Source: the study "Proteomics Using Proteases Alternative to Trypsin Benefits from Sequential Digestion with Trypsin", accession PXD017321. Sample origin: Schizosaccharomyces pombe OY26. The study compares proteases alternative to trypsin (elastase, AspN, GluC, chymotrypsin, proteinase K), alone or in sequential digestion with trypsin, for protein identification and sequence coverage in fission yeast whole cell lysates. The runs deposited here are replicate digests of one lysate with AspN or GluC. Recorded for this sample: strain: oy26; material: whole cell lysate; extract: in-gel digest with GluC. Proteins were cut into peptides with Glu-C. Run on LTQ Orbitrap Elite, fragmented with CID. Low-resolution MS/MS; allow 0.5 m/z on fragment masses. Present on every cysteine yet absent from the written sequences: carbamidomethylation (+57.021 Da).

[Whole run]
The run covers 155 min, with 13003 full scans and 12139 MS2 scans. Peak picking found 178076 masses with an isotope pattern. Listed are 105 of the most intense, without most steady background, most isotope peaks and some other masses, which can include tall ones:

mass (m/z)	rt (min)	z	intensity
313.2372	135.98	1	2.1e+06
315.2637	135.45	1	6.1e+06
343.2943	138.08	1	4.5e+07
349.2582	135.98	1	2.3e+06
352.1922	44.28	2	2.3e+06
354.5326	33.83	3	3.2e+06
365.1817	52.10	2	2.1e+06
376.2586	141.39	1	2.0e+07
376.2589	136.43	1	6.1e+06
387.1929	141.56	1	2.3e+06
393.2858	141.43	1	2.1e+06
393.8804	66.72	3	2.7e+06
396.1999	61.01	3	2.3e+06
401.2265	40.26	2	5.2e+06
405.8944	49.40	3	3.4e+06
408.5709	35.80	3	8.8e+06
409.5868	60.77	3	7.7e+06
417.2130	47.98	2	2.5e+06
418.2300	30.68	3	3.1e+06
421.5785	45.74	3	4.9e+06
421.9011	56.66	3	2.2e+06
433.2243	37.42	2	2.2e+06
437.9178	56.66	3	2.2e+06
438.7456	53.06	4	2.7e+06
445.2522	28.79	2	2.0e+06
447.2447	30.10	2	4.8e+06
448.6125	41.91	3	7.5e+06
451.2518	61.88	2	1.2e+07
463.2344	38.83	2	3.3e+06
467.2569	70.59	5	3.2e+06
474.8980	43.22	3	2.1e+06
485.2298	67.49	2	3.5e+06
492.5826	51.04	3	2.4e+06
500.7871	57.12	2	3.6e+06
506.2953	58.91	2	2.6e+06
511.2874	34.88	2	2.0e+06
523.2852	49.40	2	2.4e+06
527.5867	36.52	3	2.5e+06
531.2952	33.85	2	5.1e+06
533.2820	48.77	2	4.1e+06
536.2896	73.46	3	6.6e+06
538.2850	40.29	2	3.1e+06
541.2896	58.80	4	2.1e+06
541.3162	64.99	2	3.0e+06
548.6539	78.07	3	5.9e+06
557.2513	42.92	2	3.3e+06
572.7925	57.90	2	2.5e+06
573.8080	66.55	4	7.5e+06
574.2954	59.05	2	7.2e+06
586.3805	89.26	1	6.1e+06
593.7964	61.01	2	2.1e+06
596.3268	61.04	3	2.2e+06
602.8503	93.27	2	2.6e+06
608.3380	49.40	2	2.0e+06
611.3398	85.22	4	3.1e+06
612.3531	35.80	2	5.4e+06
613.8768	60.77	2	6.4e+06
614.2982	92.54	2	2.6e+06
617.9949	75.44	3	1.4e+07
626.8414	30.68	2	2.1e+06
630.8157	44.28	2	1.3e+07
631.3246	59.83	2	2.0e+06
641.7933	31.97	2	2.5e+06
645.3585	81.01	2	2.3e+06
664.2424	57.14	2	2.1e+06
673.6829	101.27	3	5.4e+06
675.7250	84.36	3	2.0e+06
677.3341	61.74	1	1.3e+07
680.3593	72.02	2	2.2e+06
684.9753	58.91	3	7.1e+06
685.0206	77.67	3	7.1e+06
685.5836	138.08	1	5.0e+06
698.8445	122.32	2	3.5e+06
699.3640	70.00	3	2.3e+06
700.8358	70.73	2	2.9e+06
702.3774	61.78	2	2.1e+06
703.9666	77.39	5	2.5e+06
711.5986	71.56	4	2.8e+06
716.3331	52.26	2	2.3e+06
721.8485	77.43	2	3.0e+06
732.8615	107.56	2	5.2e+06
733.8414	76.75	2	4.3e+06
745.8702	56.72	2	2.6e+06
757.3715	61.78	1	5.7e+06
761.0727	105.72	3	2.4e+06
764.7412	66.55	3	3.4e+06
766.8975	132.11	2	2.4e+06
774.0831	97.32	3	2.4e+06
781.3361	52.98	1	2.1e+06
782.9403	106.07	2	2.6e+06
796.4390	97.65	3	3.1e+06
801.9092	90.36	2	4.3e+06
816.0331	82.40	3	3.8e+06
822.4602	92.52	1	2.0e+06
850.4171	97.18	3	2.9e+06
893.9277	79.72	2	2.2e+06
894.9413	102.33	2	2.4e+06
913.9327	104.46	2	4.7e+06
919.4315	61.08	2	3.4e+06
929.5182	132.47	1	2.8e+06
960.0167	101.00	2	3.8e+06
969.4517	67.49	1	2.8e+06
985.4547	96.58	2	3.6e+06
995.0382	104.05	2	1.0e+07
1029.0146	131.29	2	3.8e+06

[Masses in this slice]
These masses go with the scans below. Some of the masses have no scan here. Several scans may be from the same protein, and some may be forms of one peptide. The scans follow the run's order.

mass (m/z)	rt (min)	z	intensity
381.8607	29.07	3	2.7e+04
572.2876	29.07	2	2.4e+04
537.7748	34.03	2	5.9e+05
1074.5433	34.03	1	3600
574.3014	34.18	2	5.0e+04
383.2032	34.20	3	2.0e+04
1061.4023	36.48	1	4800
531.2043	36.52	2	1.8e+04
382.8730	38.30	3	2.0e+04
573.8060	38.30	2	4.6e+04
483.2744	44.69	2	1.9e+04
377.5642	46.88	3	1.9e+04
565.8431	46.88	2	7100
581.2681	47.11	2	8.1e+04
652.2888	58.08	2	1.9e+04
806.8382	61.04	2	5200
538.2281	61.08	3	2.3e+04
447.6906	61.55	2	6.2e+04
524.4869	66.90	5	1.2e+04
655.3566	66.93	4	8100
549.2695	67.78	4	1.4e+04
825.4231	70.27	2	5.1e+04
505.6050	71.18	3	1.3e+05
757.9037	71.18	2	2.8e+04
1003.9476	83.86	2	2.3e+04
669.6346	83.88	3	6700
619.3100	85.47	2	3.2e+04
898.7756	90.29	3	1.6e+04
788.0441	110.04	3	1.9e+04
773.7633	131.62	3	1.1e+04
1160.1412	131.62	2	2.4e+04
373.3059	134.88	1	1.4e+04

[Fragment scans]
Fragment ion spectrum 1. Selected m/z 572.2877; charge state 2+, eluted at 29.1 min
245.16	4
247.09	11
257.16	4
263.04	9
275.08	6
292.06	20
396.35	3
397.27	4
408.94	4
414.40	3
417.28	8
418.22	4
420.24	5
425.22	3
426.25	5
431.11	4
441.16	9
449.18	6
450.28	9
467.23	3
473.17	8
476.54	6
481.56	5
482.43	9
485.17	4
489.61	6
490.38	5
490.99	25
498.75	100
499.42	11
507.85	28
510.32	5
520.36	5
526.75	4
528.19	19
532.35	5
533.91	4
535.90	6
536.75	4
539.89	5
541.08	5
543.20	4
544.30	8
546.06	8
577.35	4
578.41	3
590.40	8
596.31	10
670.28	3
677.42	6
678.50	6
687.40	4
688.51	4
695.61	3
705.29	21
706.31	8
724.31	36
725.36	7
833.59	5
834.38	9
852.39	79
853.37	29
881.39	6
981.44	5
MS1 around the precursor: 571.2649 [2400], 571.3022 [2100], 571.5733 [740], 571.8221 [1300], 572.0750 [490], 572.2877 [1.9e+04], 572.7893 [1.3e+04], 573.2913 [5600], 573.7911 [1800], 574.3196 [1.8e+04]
Match: YKKKFGEDE
Confidence: confident, 99%
Peak assignments:
498.75  b8++
852.39  y7
724.31  y6
853.37  y7 M+1
490.99  y8++
292.06  b2
596.31  y5
441.16  b7++
834.38  y7-H2O
263.04  y2
725.36  y6 M+1
275.08  b2-NH3
449.18  y4
881.39  b7
677.42  b5-H2O
520.36  a4
420.24  b3
245.16  y2-H2O
431.11  y4-H2O

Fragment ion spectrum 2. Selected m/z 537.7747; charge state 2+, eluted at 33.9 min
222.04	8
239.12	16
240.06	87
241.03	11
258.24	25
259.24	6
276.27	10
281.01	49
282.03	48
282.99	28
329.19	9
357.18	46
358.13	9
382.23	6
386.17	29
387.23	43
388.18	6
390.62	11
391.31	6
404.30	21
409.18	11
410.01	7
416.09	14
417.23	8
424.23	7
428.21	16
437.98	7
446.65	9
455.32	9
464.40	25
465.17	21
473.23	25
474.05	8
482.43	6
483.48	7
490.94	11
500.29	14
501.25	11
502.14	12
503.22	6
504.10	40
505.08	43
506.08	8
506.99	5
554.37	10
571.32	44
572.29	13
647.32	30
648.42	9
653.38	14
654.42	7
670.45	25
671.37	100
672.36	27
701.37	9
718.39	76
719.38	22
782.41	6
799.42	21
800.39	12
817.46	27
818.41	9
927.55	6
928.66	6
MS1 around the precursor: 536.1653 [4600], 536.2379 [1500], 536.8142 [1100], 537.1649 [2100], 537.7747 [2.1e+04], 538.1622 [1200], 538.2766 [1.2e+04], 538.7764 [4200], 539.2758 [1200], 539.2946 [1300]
Match: [Acetyl]-SQVAKDQKE
Confidence: confident, 99%
Peak assignments:
671.37  b6
240.06  b2-H2O
718.39  y6
357.18  b3
387.23  y3-NH3
647.32  y5
386.17  y3-H2O
817.46  y7
672.36  b6 M+1
258.24  b2 or y2-H2O
473.23  y8++
464.40  b8++ or y8-H2O++
719.38  y6 M+1
404.30  y3
799.42  b7
428.21  b4
653.38  b6-H2O
276.27  y2
818.41  y7 M+1
329.19  a3
648.42  y5 M+1
701.37  y6-NH3
358.13  b3 M+1
782.41  b7-NH3
388.18  y3-NH3 M+1

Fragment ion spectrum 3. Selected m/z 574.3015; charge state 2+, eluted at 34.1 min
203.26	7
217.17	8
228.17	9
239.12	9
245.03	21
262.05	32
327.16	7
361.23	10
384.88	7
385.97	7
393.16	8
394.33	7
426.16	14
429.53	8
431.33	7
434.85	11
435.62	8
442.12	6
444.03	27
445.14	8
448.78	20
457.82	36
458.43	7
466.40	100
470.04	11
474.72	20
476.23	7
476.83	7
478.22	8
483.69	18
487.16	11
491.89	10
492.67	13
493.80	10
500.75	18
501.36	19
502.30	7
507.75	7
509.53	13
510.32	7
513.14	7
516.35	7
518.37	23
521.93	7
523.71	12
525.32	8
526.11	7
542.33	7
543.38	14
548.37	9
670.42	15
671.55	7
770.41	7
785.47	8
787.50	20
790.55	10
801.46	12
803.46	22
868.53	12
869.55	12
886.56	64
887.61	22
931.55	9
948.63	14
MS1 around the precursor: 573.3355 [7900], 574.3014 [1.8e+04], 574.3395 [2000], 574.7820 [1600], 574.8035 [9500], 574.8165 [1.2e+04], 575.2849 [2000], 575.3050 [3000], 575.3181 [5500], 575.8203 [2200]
Match: TDKKNSLVNE
Confidence: confident, 99%
Peak assignments:
466.40  y8++
886.56  b8
262.05  y2
803.46  y7
887.61  b8 M+1
787.50  b7
869.55  b8-NH3
868.53  b8-H2O
361.23  y3
931.55  y8
217.17  b2
785.47  y7-H2O
770.41  b7-NH3
327.16  b3-H2O

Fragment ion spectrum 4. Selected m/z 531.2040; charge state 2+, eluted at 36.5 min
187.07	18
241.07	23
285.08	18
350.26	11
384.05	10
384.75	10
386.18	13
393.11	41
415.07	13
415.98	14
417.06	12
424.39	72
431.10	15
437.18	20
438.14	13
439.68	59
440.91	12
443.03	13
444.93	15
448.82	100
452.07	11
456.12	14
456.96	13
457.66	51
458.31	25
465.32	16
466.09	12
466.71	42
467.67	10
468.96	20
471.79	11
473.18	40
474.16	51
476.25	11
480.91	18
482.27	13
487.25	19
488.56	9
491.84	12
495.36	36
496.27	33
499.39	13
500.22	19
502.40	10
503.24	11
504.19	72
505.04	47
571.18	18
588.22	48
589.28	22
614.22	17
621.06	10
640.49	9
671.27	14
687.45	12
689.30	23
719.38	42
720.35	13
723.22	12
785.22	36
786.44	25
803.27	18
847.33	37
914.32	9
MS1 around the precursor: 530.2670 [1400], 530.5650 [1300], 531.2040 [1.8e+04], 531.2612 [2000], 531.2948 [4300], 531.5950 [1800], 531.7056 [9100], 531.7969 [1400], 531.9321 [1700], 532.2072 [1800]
Match: [Acetyl]-SENTDSTHE
Confidence: confident, 99%
Peak assignments:
457.66  b8++ or y8-H2O++
474.16  b4
588.22  y5
466.71  y8++
473.18  y4
241.07  b2-H2O
689.30  y6
803.27  y7
285.08  y2
571.18  b5-H2O
671.27  y6-H2O
456.12  b4-H2O
386.18  y3
914.32  b8

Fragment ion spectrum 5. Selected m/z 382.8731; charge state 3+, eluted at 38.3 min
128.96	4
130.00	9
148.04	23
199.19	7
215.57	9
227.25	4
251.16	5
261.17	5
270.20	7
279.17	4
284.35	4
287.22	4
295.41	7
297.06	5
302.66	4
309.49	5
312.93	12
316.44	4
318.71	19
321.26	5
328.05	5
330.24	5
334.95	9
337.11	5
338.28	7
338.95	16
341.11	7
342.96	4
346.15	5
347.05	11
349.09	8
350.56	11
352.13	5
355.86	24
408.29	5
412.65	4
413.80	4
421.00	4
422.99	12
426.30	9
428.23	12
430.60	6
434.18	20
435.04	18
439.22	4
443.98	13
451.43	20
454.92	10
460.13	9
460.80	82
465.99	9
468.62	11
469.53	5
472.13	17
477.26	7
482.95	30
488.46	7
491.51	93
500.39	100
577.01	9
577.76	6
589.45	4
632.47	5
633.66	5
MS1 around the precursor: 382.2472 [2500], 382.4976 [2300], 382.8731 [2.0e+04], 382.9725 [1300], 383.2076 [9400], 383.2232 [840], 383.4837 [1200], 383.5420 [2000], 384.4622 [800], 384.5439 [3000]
Match: RLCQTRALE
Confidence: probable, 95%
Peak assignments:
500.39  b8++
491.51  b8-H2O++
148.04  y1
443.98  b7++
215.57  b3++
130.00  y1-H2O
270.20  b2
261.17  y2
439.22  y7++
589.45  y5

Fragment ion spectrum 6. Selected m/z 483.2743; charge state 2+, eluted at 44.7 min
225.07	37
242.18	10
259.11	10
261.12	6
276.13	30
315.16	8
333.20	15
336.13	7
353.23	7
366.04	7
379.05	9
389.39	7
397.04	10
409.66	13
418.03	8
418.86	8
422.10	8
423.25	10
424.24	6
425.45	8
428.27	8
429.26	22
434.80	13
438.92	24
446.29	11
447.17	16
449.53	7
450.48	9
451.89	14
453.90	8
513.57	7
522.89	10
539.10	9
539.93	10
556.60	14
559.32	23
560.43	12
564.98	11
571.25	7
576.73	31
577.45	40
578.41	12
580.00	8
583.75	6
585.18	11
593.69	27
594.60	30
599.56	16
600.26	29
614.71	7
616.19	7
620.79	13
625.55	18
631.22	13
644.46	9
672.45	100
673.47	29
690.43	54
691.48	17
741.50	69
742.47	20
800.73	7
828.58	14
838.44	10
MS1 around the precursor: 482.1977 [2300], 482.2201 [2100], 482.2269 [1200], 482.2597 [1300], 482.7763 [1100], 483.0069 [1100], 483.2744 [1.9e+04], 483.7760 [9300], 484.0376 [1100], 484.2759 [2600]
Match: HSPAALIKE
Confidence: confident, 99%
Peak assignments:
672.45  b7-H2O
741.50  y7
690.43  b7
577.45  b6
225.07  b2
276.13  y2
673.47  b7-H2O M+1
559.32  b6-H2O
742.47  y7 M+1
691.48  b7 M+1
828.58  y8
578.41  b6 M+1
446.29  b5-H2O
644.46  y6
389.39  y3

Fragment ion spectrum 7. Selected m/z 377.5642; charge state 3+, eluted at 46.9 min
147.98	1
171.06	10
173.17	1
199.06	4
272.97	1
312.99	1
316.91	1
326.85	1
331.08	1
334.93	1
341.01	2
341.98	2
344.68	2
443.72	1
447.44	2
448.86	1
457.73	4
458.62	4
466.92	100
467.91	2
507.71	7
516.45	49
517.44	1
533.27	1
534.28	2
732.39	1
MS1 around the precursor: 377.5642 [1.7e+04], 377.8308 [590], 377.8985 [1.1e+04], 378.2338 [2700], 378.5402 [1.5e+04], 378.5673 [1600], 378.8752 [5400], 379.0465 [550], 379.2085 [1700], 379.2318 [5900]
Match: VVSLTKKINE
Confidence: probable, 90%
Peak assignments:
466.92  y8++
516.45  y9++
171.06  a2
199.06  b2
457.73  y8-H2O++

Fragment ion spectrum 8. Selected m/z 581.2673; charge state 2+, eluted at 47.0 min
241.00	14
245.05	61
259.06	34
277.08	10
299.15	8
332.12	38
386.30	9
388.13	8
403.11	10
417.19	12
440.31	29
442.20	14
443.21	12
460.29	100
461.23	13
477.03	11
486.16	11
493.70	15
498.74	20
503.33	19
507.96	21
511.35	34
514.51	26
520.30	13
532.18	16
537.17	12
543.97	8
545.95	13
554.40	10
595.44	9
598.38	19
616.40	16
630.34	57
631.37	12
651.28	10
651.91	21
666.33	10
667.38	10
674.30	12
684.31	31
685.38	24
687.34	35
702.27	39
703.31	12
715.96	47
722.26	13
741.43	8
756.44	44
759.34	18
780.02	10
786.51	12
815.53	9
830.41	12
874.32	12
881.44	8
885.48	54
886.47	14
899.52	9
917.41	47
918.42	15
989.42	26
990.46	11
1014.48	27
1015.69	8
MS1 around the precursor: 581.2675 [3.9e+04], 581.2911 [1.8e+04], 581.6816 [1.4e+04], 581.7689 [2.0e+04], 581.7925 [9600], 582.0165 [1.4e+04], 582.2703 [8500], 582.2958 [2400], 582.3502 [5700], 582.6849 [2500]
Match: ATDDEGIKSPE
Confidence: confident, 99%
Peak assignments:
460.29  y4
245.05  y2
630.34  y6
917.41  b9
702.27  b7
332.12  y3
684.31  b7-H2O
1014.48  b10
989.42  y9
759.34  y7
532.18  b5
918.42  b9 M+1
442.20  y4-H2O
461.23  y4 M+1
545.95  y10++
830.41  b8
674.30  a7
874.32  y8
631.37  y6 M+1
703.31  b7 M+1
990.46  y9 M+1
403.11  b4
741.43  y7-H2O

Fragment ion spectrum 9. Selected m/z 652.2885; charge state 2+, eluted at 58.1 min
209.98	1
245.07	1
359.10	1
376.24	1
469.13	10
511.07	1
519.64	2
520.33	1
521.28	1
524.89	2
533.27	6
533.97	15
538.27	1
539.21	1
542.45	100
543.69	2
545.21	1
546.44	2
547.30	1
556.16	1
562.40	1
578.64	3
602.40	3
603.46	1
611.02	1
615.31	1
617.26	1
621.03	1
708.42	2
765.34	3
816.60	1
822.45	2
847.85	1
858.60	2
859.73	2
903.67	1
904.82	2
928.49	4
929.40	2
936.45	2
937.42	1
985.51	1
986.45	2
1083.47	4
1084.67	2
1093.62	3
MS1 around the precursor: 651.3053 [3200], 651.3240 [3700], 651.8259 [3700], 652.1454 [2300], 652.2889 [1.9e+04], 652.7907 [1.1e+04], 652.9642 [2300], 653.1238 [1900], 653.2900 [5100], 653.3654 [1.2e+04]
Match: GYPGARYYGGNE
Confidence: confident, 99%
Peak assignments:
542.45  y10++
533.27  y10-H2O++
1083.47  y10
928.49  b8
765.34  b7
602.40  b6
986.45  y9
603.46  b6 M+1

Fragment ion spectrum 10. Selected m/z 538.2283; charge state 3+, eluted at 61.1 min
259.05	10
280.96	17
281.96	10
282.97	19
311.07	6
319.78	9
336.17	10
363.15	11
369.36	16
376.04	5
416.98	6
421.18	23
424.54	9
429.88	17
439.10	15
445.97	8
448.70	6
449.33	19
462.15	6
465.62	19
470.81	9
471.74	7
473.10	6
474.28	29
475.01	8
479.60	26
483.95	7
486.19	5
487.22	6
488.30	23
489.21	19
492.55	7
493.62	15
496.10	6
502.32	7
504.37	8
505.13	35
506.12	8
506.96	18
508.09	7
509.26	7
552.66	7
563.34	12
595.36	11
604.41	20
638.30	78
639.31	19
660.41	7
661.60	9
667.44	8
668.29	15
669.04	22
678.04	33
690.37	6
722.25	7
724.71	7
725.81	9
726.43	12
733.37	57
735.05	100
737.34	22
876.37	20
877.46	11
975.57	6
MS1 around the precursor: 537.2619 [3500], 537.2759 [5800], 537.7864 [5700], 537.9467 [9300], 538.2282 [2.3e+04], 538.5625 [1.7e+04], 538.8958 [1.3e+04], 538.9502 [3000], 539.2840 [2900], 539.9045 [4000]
Match: GSNFHFGEVDCSKE
Confidence: confident, 99%
Peak assignments:
735.05  y12++
638.30  y5
733.37  b13++
678.04  y11++
488.30  b9++
737.34  y6
604.41  y10++
876.37  b8
639.31  y5 M+1
429.88  b8-H2O++
369.36  y6++
439.10  b8++
363.15  y3
877.46  b8 M+1
259.05  b3
319.78  y5++
690.37  b6
462.15  y8++
975.57  b9

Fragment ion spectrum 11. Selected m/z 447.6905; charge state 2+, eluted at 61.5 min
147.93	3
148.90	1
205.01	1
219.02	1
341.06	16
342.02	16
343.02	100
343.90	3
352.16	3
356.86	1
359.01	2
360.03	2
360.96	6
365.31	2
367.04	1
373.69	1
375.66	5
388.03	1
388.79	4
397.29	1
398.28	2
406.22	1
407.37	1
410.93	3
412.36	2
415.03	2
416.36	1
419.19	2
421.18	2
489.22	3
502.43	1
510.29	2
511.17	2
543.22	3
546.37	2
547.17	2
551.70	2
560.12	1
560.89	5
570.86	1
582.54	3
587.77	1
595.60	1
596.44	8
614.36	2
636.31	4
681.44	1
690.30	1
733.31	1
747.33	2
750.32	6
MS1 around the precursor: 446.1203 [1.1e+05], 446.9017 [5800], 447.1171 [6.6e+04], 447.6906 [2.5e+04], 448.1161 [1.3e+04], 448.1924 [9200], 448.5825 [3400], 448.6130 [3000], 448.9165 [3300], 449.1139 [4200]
Match: GSNFHFGE
Confidence: probable, 90%
Peak assignments:
750.32  y6
375.66  y6++
636.31  y5
147.93  y1
489.22  y4
352.16  y3
543.22  b5
419.19  y7++

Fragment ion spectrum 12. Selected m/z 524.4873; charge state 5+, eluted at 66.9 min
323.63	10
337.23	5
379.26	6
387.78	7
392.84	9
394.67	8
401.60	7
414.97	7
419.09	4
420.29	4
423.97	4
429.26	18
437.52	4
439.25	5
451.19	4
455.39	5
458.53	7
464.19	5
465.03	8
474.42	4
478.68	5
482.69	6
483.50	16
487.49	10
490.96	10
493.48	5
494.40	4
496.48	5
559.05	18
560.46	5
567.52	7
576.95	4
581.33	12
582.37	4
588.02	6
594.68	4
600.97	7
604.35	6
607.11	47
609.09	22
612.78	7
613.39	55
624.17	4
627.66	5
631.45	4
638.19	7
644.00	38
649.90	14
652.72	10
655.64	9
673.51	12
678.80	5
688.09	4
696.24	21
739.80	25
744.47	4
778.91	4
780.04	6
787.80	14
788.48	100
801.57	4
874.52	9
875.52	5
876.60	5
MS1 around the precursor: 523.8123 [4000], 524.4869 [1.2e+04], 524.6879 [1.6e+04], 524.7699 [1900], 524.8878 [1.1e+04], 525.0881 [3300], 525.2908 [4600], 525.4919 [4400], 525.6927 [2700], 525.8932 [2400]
Match: GLQRFAQGSVPSSGIEKPTVKRFE
Confidence: confident, 99%
Peak assignments:
607.11  y17+++
739.80  y13++
696.24  y12++
787.80  y14++
673.51  b6
876.60  y7
455.39  b4
801.57  b7
451.19  y3

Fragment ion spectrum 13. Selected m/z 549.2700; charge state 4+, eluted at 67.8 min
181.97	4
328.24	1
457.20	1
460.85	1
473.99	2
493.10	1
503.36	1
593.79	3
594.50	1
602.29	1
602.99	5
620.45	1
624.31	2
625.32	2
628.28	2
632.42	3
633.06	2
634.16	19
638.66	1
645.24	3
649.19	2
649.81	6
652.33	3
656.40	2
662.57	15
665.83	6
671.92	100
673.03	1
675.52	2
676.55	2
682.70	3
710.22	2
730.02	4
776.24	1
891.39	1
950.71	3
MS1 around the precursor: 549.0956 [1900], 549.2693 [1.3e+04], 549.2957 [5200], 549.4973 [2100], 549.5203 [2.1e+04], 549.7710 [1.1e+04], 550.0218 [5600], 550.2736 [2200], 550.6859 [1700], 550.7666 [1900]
Match: KGKYLHSVGFSVDGGHDDLY
Confidence: probable, 90%
Peak assignments:
671.92  b19+++
634.16  b18+++
662.57  y5
602.99  b11++
181.97  y1
652.33  b12++
950.71  b18++
632.42  y12-H2O++
593.79  b11-H2O++

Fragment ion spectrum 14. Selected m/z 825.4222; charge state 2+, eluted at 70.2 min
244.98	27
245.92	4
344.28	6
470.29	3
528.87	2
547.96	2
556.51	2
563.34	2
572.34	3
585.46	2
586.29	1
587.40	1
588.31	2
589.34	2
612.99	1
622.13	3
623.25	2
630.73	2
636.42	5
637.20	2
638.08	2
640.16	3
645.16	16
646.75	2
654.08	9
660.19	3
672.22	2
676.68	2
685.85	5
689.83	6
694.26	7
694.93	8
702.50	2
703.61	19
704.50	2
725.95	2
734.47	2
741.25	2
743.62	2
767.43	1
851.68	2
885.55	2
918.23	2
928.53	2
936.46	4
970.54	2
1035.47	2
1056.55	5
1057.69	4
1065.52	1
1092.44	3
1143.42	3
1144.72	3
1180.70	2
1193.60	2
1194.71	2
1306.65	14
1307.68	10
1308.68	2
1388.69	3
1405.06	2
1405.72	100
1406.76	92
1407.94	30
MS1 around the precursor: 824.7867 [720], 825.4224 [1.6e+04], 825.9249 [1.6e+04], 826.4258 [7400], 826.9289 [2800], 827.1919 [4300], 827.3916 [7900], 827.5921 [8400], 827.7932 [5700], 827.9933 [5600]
Match: VLTGVDSKQQSYVPE
Confidence: confident, 99%
Peak assignments:
1405.72  b13
1406.76  b13 M+1
244.98  y2
703.61  b13++
645.16  b12-H2O++ or b12-NH3++
1306.65  b12
1307.68  b12 M+1
654.08  b12++
344.28  y3
1056.55  b10
1388.69  b13-NH3
470.29  b5
928.53  b9
672.22  b7

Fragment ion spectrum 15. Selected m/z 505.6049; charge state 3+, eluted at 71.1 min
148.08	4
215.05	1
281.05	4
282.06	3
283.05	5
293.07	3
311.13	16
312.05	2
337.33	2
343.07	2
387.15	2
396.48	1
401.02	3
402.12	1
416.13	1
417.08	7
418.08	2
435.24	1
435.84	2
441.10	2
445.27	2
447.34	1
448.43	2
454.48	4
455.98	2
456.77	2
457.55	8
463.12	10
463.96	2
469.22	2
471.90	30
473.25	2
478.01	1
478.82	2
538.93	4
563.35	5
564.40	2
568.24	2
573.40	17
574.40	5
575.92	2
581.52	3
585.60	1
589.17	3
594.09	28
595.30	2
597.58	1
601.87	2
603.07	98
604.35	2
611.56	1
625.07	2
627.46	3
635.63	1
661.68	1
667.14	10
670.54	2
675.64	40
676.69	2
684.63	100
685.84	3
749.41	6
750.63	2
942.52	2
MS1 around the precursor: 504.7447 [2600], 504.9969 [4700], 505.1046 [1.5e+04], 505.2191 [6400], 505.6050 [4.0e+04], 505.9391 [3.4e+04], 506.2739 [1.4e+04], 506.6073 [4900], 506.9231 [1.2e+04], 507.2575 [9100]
Match: KLIFAPSRYQYE
Confidence: confident, 99%
Peak assignments:
684.63  b11++
603.07  b10++
675.64  b11-H2O++
471.90  y7++
594.09  b10-H2O++
573.40  b5
311.13  y2
463.12  y7-H2O++ or y7-NH3++
457.55  b8++
574.40  b5 M+1
538.93  b9++
148.08  y1
293.07  y2-H2O
670.54  b6
942.52  y7

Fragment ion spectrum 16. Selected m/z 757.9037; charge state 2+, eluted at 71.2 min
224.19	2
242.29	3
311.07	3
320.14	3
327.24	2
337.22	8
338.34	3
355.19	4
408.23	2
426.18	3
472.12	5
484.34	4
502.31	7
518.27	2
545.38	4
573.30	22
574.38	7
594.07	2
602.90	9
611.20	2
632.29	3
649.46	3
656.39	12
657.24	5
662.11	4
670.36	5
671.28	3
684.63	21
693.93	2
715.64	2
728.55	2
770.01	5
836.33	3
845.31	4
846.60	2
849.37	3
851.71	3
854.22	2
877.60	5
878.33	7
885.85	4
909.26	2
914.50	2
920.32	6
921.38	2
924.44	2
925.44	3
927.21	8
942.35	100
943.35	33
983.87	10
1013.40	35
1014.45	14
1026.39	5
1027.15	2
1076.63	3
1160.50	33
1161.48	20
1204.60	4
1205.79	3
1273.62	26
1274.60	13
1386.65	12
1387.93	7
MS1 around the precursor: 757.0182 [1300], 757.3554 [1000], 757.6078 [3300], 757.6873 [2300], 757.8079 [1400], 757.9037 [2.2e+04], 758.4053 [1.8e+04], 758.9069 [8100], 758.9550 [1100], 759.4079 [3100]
The same neutral mass as scan 15, at another charge and at about the same time. Shared peaks include that scan's b5, b6, b10++, y2 and y7.
Match: KLIFAPSRYQYE
Confidence: confident, 99%
Peak assignments:
942.35  y7
1013.40  y8
943.35  y7 M+1
1160.50  y9
1273.62  y10
573.30  b5
684.63  b11++ or y11-H2O++
1161.48  y9 M+1
1014.45  y8 M+1
1274.60  y10 M+1
1386.65  y11
602.90  b10++
337.22  b3-H2O
502.31  b4
574.38  b5 M+1
670.36  b6
1204.60  b10
845.31  y6
355.19  b3
545.38  a5
484.34  b4-H2O
671.28  b6 M+1
925.44  y7-NH3
311.07  y2
1205.79  b10 M+1
1076.63  b9
327.24  a3
693.93  y11++
224.19  b2-H2O
924.44  y7-H2O

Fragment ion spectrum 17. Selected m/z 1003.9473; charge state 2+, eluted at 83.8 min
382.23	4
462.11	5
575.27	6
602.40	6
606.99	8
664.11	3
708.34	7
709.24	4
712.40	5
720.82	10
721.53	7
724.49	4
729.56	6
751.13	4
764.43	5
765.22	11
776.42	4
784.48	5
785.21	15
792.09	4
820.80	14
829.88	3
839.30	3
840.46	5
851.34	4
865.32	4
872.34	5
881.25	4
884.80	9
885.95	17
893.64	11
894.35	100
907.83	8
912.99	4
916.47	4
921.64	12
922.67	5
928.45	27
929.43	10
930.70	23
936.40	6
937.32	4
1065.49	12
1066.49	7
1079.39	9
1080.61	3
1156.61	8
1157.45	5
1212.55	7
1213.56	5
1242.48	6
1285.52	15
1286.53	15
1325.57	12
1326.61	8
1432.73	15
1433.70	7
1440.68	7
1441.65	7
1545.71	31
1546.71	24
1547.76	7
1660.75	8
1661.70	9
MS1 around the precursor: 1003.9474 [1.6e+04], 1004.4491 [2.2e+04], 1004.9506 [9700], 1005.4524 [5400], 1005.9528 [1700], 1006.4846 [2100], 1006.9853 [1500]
Relative to scan 9, this peptide measures about 703.32 Da heavier. Shared peaks include that scan's b6, b7 and b8. Shifted by that mass, divided by the ion's charge: that scan's y10++ to 894.35 (y16++ here).
Match: GYPGARYYGGNEFIDQAE
Confidence: confident, 99%
Peak assignments:
894.35  y16++
1545.71  b14
928.45  b8
1546.71  b14 M+1
930.70  b17++
1432.73  b13
1285.52  b12
1286.53  b12 M+1
765.22  b7
929.43  b8 M+1
1661.70  b15 M+1
1079.39  y10
884.80  y16-H2O++
1660.75  b15
1156.61  b11
1433.70  b13 M+1
1242.48  y11
575.27  y5
602.40  b6
462.11  y4
1157.45  b11 M+1
851.34  y7

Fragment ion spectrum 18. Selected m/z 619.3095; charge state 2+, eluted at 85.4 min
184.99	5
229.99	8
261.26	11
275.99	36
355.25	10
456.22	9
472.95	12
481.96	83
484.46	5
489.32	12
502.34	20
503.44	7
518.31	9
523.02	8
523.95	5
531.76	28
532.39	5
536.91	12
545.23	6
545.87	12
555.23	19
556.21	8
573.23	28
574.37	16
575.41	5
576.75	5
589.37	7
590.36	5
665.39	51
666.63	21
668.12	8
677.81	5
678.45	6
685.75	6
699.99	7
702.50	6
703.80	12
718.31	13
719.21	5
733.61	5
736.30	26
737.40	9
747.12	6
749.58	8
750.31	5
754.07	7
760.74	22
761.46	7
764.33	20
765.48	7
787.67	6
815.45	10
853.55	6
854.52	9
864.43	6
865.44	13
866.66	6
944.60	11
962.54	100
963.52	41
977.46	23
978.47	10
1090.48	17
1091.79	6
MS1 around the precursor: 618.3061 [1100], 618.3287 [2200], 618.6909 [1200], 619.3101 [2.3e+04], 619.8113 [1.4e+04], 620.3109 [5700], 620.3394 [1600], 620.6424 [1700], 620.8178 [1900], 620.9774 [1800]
Match: CDPTVYKILE
Confidence: confident, 99%
Peak assignments:
962.54  y8
481.96  y8++
665.39  y5
963.52  y8 M+1
275.99  b2
573.23  b5
736.30  b6
977.46  b8
502.34  y4
764.33  y6
555.23  b5-H2O
1090.48  b9
865.44  y7
718.31  b6-H2O
472.95  y8-H2O++
545.87  b9++
489.32  b8++
261.26  y2
944.60  y8-H2O
978.47  b8 M+1
737.40  b6 M+1
456.22  b4-H2O
556.21  b5-H2O M+1
503.44  y4 M+1
765.48  y6 M+1
864.43  b7
545.23  a5
719.21  b6-H2O M+1

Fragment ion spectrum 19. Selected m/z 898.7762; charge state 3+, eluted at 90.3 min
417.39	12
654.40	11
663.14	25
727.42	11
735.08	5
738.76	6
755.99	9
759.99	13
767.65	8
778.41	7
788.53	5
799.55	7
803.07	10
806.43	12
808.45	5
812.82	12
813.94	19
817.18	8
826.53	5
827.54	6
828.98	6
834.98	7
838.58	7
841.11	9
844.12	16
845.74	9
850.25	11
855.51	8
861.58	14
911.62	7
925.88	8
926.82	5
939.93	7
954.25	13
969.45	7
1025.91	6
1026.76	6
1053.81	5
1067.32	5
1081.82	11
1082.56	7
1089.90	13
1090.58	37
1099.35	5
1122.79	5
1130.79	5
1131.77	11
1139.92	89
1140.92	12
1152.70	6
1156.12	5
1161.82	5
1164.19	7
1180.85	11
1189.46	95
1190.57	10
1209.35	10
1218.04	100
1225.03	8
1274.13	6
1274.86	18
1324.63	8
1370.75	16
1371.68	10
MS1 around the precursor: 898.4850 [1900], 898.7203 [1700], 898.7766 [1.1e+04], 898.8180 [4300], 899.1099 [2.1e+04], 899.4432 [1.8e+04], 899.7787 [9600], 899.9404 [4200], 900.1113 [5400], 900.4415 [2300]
Match: VDKSNMMYKNIPQTAVDDQVVGLE
Confidence: probable, 90%
Peak assignments:
1218.04  b22++
1189.46  b21++
1139.92  b20++
663.14  b11++
1370.75  y13
861.58  b15++
1089.90  b19++
806.43  b7
417.39  y4
727.42  b19+++
1371.68  y13 M+1
817.18  b14-H2O++
1324.63  b11
969.45  b8
1274.13  b23++
788.53  b7-H2O

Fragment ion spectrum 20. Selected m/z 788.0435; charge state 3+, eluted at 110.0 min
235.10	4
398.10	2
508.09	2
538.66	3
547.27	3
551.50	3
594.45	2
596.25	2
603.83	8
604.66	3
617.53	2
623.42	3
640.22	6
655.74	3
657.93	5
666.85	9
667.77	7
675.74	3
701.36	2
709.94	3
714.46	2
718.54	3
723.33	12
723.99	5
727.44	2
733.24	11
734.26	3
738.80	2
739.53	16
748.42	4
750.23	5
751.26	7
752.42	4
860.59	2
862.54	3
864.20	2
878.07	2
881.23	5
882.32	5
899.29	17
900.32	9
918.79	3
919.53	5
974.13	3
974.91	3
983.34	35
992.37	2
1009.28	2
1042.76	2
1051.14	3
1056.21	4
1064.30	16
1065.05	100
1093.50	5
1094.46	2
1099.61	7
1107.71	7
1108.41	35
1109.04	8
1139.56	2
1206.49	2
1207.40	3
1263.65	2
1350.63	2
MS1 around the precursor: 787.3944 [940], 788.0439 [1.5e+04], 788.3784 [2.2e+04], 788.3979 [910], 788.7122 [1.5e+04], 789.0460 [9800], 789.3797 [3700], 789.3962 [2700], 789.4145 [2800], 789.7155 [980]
Match: NFTSRAVMDALGSIMQNKYSE
Confidence: confident, 99%
Peak assignments:
1108.41  b20++
983.34  b18++
899.29  y7
1064.30  b19++
723.33  b14-H2O++
733.24  b20-H2O+++
666.85  b13-H2O++
900.32  y7 M+1
603.83  b11++
751.26  y6-NH3
640.22  y5
1093.50  b10
752.42  y6-NH3 M+1
235.10  y2
1051.14  y19++
547.27  b10++
675.74  b13++
1094.46  b10 M+1
398.10  y3
1206.49  b11
1263.65  b12
1350.63  b13

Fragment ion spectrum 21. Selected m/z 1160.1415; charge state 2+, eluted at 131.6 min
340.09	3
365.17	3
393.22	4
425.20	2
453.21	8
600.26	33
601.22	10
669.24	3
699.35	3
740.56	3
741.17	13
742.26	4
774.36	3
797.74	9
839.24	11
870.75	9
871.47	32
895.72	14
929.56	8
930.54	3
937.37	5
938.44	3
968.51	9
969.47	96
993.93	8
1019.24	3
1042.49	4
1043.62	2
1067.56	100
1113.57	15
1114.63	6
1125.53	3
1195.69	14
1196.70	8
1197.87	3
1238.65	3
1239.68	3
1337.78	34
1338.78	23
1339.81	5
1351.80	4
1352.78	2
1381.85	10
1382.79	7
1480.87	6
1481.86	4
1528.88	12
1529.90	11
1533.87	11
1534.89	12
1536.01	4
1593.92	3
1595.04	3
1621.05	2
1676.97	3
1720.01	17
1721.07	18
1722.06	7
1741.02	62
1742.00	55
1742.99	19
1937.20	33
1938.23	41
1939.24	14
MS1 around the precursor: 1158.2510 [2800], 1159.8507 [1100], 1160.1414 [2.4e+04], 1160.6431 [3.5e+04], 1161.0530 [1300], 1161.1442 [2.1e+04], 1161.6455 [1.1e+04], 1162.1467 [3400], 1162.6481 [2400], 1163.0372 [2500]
Match: SVPVPVPDFWGGIRIVPLEIE
Confidence: confident, 99%
Peak assignments:
1067.56  y19++
969.47  y17++
1741.02  y15
1742.00  y15 M+1
1938.23  y17 M+1
1937.20  y17
600.26  y5
871.47  y15++
1721.07  b16 M+1
1720.01  b16
1195.69  y11
1528.88  y13
1529.90  y13 M+1
601.22  y5 M+1
1381.85  y12
968.51  y8
1196.70  y11 M+1
1382.79  y12 M+1
1351.80  b13
699.35  y6
1238.65  b12
1239.68  b12 M+1
365.17  b4-H2O
1621.05  b15
1352.78  b13 M+1

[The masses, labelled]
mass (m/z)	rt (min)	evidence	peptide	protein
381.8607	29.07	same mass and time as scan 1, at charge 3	YKKKFGEDE	SPAC1093.02
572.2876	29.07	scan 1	YKKKFGEDE	SPAC1093.02
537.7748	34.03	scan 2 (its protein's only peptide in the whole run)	[Acetyl]-SQVAKDQKE	rps20 (rests on one peptide)
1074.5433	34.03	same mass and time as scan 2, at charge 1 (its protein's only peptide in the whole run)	[Acetyl]-SQVAKDQKE	rps20 (rests on one peptide)
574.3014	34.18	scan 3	TDKKNSLVNE	SPBC3D6.13c
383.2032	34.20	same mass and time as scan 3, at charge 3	TDKKNSLVNE	SPBC3D6.13c
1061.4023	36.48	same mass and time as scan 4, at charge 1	[Acetyl]-SENTDSTHE	SPAC1093.02
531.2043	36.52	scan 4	[Acetyl]-SENTDSTHE	SPAC1093.02
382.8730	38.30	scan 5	RLCQTRALE	shm2
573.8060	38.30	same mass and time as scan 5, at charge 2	RLCQTRALE	shm2
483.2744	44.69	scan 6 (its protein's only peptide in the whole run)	HSPAALIKE	dnt1 (rests on one peptide)
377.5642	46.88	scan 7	VVSLTKKINE	shm2
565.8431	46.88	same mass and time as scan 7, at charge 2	VVSLTKKINE	shm2
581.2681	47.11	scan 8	ATDDEGIKSPE	SPAC1093.02
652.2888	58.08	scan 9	GYPGARYYGGNE	shm2
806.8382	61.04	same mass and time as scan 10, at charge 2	GSNFHFGEVDCSKE	SPBC3D6.13c
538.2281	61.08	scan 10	GSNFHFGEVDCSKE	SPBC3D6.13c
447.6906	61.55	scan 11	GSNFHFGE	SPBC3D6.13c
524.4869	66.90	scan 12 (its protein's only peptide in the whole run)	GLQRFAQGSVPSSGIEKPTVKRFE	spt16 (rests on one peptide)
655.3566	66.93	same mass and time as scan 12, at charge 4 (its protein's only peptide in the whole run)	GLQRFAQGSVPSSGIEKPTVKRFE	spt16 (rests on one peptide)
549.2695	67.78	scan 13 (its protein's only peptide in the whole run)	KGKYLHSVGFSVDGGHDDLY	lsm1 (rests on one peptide)
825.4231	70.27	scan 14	VLTGVDSKQQSYVPE	SPBC26H8.12
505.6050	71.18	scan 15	KLIFAPSRYQYE	SPAC1093.02
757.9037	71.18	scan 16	KLIFAPSRYQYE	SPAC1093.02
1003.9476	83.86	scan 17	GYPGARYYGGNEFIDQAE	shm2
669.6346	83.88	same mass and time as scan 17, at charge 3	GYPGARYYGGNEFIDQAE	shm2
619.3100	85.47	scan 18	CDPTVYKILE	shm2
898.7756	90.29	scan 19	VDKSNMMYKNIPQTAVDDQVVGLE	SPBC26H8.12
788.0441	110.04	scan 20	NFTSRAVMDALGSIMQNKYSE	shm2
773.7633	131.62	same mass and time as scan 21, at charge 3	SVPVPVPDFWGGIRIVPLEIE	SPAC1093.02
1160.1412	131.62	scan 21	SVPVPVPDFWGGIRIVPLEIE	SPAC1093.02
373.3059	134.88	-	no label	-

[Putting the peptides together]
- Scans 1, 4, 8, 15, 16 and 21: 5 peptides of Probable pyridoxamine 5'-phosphate oxidase (SPAC1093.02, Q9UTQ1). These scans cover residues 2-22, 47-57 and 171-200 of its 231 residues.
- Scans 3, 10 and 11: 3 peptides of Uncharacterized protein C3D6.13c (SPBC3D6.13c, P87178). These scans cover residues 77-90 and 551-560 of its 726 residues.
- Scans 5, 7, 9, 17, 18 and 20: 6 peptides of Serine hydroxymethyltransferase, mitochondrial (shm2, Q10104). These scans cover residues 37-46, 63-110 and 435-444 of its 488 residues.
- Scans 14 and 19: 2 peptides of Putative holocytochrome-c synthase (SPBC26H8.12, O74794). These scans cover residues 140-154 and 182-205 of its 377 residues.